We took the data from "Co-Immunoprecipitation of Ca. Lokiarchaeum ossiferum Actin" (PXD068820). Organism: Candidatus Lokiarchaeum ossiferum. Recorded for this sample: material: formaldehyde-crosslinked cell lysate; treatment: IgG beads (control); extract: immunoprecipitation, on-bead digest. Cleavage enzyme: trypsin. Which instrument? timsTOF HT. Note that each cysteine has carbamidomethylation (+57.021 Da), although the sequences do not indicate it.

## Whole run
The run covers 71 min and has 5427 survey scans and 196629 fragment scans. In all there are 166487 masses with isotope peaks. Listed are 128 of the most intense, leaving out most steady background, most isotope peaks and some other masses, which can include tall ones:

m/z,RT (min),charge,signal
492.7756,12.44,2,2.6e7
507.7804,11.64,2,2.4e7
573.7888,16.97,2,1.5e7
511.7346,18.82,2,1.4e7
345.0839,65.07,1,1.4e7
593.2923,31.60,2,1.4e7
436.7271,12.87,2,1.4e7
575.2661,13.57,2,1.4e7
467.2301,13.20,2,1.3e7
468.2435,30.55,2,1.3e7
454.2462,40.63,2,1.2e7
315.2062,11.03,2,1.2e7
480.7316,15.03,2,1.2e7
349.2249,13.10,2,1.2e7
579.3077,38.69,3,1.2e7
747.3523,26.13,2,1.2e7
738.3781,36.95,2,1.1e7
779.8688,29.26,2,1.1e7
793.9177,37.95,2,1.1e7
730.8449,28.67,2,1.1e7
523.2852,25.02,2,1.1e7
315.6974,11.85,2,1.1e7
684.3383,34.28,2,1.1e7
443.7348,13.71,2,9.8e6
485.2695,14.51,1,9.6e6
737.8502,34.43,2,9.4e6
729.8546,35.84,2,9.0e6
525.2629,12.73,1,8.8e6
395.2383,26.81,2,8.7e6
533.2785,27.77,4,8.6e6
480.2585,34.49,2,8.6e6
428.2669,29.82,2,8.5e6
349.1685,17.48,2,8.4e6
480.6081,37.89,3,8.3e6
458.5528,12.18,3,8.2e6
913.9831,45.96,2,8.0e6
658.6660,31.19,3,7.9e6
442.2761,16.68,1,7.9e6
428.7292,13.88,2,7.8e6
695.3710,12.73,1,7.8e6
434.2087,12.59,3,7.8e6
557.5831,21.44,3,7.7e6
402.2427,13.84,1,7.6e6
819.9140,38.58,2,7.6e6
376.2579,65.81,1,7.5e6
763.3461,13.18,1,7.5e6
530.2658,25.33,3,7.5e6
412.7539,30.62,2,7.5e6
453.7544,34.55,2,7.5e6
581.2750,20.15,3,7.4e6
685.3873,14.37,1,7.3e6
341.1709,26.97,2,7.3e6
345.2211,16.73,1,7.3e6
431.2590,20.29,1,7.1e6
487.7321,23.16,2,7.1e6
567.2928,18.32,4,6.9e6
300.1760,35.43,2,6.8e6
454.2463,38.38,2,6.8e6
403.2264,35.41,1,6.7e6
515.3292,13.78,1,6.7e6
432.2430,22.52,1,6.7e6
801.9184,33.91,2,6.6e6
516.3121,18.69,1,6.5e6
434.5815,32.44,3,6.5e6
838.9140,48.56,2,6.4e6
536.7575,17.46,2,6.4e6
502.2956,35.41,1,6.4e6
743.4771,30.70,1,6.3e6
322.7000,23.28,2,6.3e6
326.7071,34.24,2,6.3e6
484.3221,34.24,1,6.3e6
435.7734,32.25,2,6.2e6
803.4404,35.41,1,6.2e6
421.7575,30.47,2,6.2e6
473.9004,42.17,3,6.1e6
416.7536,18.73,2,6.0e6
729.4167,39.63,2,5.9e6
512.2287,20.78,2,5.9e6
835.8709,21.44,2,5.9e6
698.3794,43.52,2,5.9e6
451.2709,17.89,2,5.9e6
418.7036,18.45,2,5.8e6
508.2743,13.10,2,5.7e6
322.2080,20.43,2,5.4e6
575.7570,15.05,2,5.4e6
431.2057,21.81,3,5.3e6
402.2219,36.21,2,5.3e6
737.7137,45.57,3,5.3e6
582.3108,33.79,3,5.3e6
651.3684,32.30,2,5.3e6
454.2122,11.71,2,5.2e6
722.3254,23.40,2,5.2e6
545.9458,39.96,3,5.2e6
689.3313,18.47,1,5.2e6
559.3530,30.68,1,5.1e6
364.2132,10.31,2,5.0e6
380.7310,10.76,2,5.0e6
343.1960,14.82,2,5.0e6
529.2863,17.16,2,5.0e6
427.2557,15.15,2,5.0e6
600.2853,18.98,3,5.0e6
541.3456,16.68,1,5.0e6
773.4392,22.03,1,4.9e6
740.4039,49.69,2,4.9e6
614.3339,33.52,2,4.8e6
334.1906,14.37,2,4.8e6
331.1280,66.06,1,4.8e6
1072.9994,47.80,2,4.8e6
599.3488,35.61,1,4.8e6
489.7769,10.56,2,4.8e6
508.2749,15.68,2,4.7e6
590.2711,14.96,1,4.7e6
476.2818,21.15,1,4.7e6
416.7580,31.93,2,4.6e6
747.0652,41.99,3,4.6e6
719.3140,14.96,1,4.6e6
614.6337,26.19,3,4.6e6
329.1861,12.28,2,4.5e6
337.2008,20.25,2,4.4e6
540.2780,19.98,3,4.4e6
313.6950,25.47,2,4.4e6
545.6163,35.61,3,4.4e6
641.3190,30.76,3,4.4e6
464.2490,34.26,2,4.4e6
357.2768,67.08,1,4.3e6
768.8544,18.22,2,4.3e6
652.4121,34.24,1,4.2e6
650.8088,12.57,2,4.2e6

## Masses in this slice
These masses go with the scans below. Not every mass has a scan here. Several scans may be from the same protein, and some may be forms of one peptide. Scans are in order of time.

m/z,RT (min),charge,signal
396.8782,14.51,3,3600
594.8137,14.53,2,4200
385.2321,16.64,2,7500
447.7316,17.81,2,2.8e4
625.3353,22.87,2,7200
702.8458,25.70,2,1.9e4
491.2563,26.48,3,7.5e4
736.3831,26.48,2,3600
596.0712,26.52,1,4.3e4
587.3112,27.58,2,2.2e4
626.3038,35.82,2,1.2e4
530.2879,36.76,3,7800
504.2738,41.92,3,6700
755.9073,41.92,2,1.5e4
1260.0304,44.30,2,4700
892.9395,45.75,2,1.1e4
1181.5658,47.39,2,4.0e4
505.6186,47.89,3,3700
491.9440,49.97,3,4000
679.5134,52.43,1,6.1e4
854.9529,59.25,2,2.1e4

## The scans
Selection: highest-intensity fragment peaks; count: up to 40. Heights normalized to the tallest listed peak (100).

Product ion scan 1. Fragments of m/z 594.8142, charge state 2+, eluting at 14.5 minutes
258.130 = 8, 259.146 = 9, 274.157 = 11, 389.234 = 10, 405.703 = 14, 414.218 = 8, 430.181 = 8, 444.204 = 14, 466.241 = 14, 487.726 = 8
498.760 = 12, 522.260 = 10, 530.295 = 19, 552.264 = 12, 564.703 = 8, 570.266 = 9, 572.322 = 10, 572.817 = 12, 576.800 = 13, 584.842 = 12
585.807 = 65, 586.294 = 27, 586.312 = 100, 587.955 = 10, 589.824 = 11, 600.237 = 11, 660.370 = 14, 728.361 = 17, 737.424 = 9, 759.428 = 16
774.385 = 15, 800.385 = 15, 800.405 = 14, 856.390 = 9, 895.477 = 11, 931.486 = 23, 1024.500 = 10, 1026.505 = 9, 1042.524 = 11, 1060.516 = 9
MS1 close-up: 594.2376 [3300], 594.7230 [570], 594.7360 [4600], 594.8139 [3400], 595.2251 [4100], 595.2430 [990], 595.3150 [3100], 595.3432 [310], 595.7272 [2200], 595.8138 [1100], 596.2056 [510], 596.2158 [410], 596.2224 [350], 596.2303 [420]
Candidates:
1. EKGDVRDIEK 0.99
Fragment assignments:
389.23	y3
466.24	y8^2
530.30	y9^2
585.81	p-H2O^2
586.29	p-NH3^2
660.37	y5
759.43	y6
800.39	b7
895.48	b8-H2O
931.49	y8
1024.50	b9-H2O
1042.52	b9

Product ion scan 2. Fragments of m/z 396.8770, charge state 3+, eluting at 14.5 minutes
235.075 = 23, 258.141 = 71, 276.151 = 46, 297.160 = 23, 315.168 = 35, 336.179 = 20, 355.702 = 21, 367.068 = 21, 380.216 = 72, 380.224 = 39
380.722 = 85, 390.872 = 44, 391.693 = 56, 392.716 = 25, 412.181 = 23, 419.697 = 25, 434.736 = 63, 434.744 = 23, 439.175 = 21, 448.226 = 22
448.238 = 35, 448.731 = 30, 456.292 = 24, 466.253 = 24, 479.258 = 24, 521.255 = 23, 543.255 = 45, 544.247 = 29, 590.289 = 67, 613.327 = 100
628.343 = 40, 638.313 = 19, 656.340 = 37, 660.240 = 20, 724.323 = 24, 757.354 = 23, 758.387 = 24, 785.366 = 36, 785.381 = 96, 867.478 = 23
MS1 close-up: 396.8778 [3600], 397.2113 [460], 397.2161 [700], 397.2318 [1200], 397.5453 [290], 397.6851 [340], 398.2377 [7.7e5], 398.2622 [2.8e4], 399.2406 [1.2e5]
Candidates:
1. EKGDVRDIEK 0.85
2. none of these 0.15
Fragment assignments:
258.14	b2
276.15	y2
297.16	b3-H2O
315.17	b3
380.22	y6^2
390.87	p-H2O^3
391.69	b7-H2O^2
412.18	b4-H2O
448.24	b8-H2O^2
448.73	b8-NH3^2
466.25	y8^2

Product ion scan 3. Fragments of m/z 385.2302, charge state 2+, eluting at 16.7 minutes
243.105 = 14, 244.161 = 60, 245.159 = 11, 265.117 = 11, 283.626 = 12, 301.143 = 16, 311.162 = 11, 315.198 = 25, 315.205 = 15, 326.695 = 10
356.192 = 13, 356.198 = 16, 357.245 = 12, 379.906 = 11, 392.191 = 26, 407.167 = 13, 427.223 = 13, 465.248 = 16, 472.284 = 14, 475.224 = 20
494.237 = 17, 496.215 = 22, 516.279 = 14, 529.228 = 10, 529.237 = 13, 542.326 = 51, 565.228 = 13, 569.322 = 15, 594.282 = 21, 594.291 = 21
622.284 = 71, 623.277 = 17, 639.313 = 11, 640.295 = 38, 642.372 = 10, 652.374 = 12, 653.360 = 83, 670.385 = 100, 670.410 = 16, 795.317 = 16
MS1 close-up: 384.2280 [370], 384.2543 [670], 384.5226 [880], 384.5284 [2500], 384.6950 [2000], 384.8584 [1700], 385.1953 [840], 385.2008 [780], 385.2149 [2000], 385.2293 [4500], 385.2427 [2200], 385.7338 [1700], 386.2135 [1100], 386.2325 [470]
Candidates:
1. VQNIAPK 0.95
Fragment assignments:
244.16	y2
315.21	y3
356.19	internal QNI
542.33	y5
653.36	y6-NH3
670.39	y6

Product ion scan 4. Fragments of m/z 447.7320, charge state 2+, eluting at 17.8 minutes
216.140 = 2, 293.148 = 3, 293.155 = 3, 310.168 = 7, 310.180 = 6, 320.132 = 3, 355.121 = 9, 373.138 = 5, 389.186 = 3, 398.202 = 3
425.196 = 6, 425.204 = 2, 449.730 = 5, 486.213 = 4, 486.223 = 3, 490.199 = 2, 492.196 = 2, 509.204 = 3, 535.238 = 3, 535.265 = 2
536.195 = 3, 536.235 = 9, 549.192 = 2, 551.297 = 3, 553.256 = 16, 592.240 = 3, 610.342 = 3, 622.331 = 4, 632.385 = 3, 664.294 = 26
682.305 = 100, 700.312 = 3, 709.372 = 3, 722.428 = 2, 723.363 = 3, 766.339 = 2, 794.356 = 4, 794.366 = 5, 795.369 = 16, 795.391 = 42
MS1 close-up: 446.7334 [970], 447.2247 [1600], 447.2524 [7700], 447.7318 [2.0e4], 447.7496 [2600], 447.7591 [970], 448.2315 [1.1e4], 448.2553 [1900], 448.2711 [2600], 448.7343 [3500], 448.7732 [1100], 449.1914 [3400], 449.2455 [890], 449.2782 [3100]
Candidates:
1. VLEYDQK 0.30
2. none of these 0.70
Fragment assignments:
389.19	y6-H2O^2
398.20	y6^2
536.20	internal EYDQ
536.24	y4-NH3
553.26	y4
664.29	y5-H2O
682.31	y5
795.39	y6

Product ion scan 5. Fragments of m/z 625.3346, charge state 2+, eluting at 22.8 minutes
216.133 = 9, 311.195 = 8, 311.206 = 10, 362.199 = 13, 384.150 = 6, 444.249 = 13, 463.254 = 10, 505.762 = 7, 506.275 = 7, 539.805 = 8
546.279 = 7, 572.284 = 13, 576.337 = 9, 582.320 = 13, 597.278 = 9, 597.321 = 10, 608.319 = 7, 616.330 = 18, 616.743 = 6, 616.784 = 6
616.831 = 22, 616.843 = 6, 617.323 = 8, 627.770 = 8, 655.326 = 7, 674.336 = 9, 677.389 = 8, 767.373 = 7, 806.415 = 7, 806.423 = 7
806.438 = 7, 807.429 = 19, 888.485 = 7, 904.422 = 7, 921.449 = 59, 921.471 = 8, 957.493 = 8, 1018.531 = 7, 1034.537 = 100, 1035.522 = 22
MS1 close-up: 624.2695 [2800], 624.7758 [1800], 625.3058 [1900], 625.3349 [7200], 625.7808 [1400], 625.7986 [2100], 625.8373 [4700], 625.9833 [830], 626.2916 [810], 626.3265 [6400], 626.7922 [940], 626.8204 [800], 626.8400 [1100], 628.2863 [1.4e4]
Candidates:
1. SKLDETLTSQK 0.99
Fragment assignments:
216.13	b2
311.21	b3-H2O
362.20	y3
444.25	b4
463.25	y4
576.34	y5
616.33	p-H2O^2
616.83	p-NH3^2
674.34	b6
677.39	y6
806.42	y7
888.49	b8
904.42	y8-NH3
921.45	y8
957.49	b9-H2O
1034.54	y9

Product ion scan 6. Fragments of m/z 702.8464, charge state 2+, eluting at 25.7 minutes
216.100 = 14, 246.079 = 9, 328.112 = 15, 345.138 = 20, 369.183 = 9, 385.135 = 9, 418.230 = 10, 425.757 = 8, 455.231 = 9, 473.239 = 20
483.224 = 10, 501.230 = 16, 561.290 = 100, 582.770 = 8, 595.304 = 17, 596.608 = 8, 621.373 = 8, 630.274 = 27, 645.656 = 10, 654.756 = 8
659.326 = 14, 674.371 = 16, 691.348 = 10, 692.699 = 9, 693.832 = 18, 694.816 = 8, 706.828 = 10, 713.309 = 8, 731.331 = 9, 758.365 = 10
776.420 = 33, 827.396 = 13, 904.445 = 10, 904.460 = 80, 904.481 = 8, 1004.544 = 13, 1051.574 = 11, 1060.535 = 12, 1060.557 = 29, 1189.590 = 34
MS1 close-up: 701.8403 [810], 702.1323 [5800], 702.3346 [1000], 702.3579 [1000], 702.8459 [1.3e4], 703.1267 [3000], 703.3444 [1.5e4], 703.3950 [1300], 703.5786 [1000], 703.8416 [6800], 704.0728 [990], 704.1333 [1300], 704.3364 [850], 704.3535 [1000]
Candidates:
1. SQEGVETIPSTEK 0.99
Fragment assignments:
216.10	b2
328.11	b3-NH3
345.14	b3
385.14	b4-NH3
473.24	a5
483.22	b5-H2O
501.23	b5
561.29	y5
595.30	y11^2
630.27	b6
659.33	y12^2
674.37	y6
693.83	p-H2O^2
713.31	b7-H2O
731.33	b7
904.46	y8
1060.56	y10
1189.59	y11

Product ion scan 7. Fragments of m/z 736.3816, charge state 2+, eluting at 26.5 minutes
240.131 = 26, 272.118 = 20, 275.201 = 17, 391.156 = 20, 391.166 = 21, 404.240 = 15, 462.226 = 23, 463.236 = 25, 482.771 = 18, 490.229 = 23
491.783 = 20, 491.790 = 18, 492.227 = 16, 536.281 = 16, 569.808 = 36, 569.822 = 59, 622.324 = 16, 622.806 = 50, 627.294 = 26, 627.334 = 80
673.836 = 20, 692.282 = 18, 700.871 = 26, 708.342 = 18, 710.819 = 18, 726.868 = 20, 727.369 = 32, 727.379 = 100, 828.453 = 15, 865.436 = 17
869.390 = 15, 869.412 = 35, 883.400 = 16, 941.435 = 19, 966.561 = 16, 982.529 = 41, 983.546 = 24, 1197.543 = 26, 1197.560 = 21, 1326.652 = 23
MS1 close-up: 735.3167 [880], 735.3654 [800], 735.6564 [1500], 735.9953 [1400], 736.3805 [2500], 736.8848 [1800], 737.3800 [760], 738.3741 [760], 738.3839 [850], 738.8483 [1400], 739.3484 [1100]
Candidates:
1. AFDGVHELAQEKK 0.99
Fragment assignments:
391.16	b4
482.77	y8-H2O^2
490.23	b5
569.81	y10^2
627.29	b6
627.33	y11^2
700.87	y12^2
727.38	p-H2O^2
828.45	y7-NH3
869.41	b8
982.53	y8
1197.56	b11

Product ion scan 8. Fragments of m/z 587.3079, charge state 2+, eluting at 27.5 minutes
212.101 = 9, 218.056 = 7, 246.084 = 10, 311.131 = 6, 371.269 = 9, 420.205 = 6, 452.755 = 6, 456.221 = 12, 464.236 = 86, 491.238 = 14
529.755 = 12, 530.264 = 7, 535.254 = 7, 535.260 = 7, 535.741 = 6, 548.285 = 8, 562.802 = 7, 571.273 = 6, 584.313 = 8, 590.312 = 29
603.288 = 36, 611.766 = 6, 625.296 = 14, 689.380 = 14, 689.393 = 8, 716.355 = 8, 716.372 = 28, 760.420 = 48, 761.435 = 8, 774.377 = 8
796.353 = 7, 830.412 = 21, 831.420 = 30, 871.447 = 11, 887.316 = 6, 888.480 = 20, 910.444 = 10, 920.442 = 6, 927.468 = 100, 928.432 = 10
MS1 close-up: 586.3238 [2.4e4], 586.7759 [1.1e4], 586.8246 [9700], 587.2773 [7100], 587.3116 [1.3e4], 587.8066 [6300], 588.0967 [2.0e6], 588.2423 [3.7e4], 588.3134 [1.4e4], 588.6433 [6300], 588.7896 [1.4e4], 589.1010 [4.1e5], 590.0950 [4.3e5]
Candidates:
1. ADVQAVVENTK 0.99
Fragment assignments:
491.24	y4
584.31	b6
590.31	y5
689.38	y6
760.42	y7
871.45	y8-NH3
888.48	y8

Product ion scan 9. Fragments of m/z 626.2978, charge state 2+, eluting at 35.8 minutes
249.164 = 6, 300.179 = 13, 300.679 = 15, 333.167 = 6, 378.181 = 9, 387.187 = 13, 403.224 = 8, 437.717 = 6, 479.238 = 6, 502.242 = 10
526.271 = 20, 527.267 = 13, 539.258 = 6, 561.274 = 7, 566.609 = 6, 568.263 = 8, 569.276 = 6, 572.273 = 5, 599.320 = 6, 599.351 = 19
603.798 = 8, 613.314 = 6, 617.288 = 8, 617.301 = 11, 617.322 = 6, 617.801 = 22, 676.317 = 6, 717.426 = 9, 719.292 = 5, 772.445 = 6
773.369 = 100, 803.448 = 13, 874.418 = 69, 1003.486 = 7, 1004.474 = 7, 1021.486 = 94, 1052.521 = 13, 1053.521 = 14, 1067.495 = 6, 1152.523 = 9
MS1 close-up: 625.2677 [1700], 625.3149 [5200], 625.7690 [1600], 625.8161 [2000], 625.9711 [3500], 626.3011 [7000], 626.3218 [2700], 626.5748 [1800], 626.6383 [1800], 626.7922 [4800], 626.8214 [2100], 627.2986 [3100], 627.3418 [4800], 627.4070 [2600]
Candidates:
1. VMFTPDEEVGK 0.99
Fragment assignments:
378.18	b3
387.19	y7^2
437.72	y8^2
479.24	b4
502.24	y9-H2O^2
568.26	y10-NH3^2
617.29	p-H2O^2
676.32	y6
773.37	y7
874.42	y8
1003.49	y9-H2O
1004.47	y9-NH3
1021.49	y9
1152.52	y10

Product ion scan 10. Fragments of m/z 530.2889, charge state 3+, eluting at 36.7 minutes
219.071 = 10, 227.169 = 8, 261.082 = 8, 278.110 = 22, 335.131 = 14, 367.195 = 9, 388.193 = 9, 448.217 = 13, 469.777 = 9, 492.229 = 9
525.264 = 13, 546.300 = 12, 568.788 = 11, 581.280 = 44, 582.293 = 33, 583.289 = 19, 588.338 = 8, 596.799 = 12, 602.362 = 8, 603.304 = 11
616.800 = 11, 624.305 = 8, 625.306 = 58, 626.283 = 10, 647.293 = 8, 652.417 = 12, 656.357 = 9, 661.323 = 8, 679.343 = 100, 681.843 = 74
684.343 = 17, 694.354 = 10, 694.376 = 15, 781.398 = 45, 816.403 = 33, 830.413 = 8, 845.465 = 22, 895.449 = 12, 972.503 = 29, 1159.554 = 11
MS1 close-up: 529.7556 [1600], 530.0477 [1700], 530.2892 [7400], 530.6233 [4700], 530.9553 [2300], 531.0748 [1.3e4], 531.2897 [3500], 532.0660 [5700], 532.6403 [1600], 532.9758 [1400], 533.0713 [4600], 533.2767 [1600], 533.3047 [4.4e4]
Candidates:
1. IIIGGYGVHPGSAYGK 0.99
Fragment assignments:
367.20	y3
525.26	y5
582.29	y6
596.80	y12^2
616.80	y13-NH3^2
625.31	y13^2
661.32	y7-H2O
679.34	y7
681.84	y14^2
816.40	y8
972.50	y10

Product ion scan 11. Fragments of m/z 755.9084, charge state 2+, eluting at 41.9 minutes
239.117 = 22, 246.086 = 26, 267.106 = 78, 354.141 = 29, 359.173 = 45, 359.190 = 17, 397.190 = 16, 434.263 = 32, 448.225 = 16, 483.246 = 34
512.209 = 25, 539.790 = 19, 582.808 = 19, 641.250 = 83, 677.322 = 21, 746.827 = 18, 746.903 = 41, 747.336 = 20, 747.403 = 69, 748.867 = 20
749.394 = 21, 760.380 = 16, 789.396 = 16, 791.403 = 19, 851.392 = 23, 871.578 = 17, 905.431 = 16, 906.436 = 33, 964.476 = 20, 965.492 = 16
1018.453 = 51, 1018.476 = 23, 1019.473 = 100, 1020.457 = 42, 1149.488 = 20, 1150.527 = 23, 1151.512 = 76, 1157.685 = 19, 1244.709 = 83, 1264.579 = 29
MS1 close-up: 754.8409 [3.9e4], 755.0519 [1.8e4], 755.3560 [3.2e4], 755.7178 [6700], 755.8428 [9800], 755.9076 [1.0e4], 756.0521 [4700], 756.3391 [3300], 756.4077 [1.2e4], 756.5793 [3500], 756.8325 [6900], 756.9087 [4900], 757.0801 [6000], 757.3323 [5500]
Candidates:
1. HESSAEPILLSSIK 0.99
Fragment assignments:
239.12	a2
267.11	b2
354.14	b3
434.26	y4
512.21	b5
582.81	b11^2
641.25	b6
746.90	p-H2O^2
747.40	p-NH3^2
851.39	b8
964.48	b9
1157.69	y11
1244.71	y12
Likely also present: MNLMNDIETSDPK [z=2] - b3 359.17, y3 359.19, y7 789.40, y9 1018.48, b10 1149.49

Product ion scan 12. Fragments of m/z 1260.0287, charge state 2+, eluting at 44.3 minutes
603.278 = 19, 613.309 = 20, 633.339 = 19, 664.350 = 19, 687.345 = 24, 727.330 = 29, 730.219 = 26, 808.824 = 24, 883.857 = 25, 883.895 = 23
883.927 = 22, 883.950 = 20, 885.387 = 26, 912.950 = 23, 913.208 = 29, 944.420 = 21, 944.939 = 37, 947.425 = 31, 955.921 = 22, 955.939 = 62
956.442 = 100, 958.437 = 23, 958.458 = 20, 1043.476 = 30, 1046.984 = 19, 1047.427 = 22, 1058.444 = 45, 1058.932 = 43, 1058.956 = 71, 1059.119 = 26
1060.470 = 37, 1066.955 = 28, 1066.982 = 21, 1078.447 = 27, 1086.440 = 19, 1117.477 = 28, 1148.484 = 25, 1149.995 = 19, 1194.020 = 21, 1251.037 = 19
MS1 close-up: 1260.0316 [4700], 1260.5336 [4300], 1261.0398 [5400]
Candidates:
1. YAYTIDGGSMGGYETECFNAAGGK 0.60
2. none of these 0.40
Fragment assignments:
664.35	y7
727.33	b6
1251.04	p-H2O^2

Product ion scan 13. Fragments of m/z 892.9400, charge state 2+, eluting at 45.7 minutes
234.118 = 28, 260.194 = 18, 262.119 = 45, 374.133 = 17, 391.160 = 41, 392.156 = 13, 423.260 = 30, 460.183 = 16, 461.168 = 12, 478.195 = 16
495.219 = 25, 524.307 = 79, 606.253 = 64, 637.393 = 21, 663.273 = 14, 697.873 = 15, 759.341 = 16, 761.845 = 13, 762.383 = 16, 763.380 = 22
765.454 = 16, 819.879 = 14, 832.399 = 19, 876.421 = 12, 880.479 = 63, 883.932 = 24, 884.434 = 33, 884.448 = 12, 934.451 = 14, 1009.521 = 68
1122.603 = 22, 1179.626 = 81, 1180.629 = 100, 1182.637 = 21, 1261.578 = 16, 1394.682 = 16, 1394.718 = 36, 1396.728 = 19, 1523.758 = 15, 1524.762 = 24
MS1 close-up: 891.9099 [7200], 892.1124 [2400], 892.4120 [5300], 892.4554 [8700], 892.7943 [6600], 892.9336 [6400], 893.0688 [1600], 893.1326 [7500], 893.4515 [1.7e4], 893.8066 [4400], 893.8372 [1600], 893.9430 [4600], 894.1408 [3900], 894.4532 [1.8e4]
Candidates:
1. NFESQGLEDQITYIK 0.99
Fragment assignments:
260.19	y2
262.12	b2
374.13	b3-NH3
391.16	b3
423.26	y3
460.18	b4-H2O
461.17	b4-NH3
478.20	b4
524.31	y4
606.25	b5
637.39	y5
663.27	b6
759.34	b7-NH3
762.38	y13^2
765.45	y6
880.48	y7
883.93	p-H2O^2
884.43	p-NH3^2
1009.52	y8
1122.60	y9
1179.63	y10
1180.63	y10 iso1
1261.58	b11
1394.72	y12
1523.76	y13
1524.76	y13 iso1

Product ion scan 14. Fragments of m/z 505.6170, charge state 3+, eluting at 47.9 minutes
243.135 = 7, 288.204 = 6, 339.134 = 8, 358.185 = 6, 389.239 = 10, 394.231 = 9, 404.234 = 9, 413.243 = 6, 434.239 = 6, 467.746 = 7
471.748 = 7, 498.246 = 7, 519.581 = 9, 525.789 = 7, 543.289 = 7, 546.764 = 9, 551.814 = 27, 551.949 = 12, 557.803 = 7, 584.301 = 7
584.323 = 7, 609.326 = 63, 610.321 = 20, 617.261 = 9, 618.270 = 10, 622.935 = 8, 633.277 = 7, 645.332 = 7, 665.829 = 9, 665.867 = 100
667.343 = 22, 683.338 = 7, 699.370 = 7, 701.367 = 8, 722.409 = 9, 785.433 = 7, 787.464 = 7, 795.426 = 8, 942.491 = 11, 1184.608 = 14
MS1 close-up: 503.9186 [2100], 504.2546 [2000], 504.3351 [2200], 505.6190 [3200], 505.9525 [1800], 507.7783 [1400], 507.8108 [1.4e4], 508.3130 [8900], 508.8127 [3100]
Candidates:
1. AILDSIDRIELEK 0.99
Fragment assignments:
243.14	internal IE
389.24	y3
394.23	y6^2
413.24	b4
434.24	b8-NH3^2
543.29	y9-NH3^2
551.81	y9^2
609.33	y10^2
665.87	y11^2
722.41	y12^2
787.46	y6

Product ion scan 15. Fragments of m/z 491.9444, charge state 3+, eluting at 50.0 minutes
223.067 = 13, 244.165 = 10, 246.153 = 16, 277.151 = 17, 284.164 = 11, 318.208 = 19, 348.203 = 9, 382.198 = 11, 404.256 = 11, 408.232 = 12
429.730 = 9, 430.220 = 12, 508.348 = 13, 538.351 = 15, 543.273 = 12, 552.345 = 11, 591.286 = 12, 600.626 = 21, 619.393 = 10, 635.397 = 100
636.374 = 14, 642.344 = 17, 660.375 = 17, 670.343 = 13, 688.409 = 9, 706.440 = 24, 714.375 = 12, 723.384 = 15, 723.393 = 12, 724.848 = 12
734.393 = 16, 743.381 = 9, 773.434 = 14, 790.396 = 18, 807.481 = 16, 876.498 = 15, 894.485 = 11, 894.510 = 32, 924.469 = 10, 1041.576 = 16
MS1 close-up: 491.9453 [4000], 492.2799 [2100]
Candidates:
1. GVYLFSTAPIHIR 0.99
Fragment assignments:
318.21	y5^2
348.20	internal PIH
408.23	y3-NH3
538.35	y4
635.40	y5
706.44	y6
807.48	y7
876.50	y8-H2O
894.51	y8
1041.58	y9

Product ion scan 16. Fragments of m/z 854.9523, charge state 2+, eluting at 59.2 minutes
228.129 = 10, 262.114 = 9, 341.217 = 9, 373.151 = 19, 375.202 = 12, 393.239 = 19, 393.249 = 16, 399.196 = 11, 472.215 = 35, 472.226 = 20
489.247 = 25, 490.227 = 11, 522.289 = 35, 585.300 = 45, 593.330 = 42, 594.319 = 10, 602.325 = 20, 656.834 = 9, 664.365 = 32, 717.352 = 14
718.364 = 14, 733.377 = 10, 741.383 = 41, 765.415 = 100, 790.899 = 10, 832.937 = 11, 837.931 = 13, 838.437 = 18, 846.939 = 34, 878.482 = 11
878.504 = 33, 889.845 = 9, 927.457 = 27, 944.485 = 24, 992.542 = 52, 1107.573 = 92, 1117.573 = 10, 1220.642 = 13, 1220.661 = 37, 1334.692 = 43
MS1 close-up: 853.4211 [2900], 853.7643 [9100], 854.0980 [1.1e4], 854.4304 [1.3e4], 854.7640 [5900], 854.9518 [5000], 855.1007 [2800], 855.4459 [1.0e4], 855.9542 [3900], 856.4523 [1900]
Candidates:
1. GAVFNLDNITAAEFVK 0.99
Fragment assignments:
375.20	b4
393.25	y3
472.22	b5-NH3
489.25	b5
490.23	internal FNLD
522.29	y4
585.30	b6-NH3
593.33	y5
602.33	b6
664.37	y6
717.35	b7
741.38	y13^2
765.42	y7
878.50	y8
927.46	b9-NH3
944.49	b9
992.54	y9
1107.57	y10
1220.66	y11
1334.69	y12

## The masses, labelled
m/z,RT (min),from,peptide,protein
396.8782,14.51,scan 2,EKGDVRDIEK,CR-type domain-containing protein (A0ABY6HMQ9)
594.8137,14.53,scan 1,EKGDVRDIEK,CR-type domain-containing protein (A0ABY6HMQ9)
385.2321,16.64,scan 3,VQNIAPK,CR-type domain-containing protein (A0ABY6HMQ9)
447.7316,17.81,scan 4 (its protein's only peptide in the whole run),VLEYDQK (only a guess),"lysS, if the peptide is right (rests on one peptide)"
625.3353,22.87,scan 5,SKLDETLTSQK,Chromosome partition protein Smc (A0ABY6HSX0)
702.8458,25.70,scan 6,SQEGVETIPSTEK,Peptidase T (A0ABY6HLJ0)
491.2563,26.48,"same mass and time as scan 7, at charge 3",AFDGVHELAQEKK,Glutamate dehydrogenase (A0ABY6HZ48)
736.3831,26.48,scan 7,AFDGVHELAQEKK,Glutamate dehydrogenase (A0ABY6HZ48)
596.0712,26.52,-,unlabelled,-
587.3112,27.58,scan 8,ADVQAVVENTK,Chromosome partition protein Smc (A0ABY6HSX0)
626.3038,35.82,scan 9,VMFTPDEEVGK,Peptidase T (A0ABY6HLJ0)
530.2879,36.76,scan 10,IIIGGYGVHPGSAYGK,Peptidase T (A0ABY6HLJ0)
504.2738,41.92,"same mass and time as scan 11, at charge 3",HESSAEPILLSSIK,CR-type domain-containing protein (A0ABY6HMQ9)
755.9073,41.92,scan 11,HESSAEPILLSSIK,CR-type domain-containing protein (A0ABY6HMQ9)
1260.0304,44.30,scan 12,YAYTIDGGSMGGYETECFNAAGGK (uncertain),"Peptidase T (A0ABY6HLJ0), if the peptide is right"
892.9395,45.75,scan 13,NFESQGLEDQITYIK,Peptidase T (A0ABY6HLJ0)
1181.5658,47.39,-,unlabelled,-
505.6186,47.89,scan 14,AILDSIDRIELEK,Chromosome partition protein Smc (A0ABY6HSX0)
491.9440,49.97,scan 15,GVYLFSTAPIHIR,beta-galactosidase (A0ABY6HW91)
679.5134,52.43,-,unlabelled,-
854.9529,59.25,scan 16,GAVFNLDNITAAEFVK,CR-type domain-containing protein (A0ABY6HMQ9)

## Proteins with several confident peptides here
- Scans 1, 2, 3, 11 and 16: 4 peptides of CR-type domain-containing protein (NEF87_000991, A0ABY6HMQ9). These scans cover residues 36-51, 69-75, 77-86 and 235-248 of its 356 residues.
- Scans 5, 8 and 14: 3 peptides of Chromosome partition protein Smc (NEF87_002888, A0ABY6HSX0). These scans cover residues 304-314, 1000-1010 and 1311-1323 of its 1505 residues.
- Scans 6, 9, 10 and 13: 4 peptides of Peptidase T (NEF87_000670, A0ABY6HLJ0). These scans cover residues 19-31, 173-183, 221-236 and 287-301 of its 414 residues. Scan 12 may belong here too.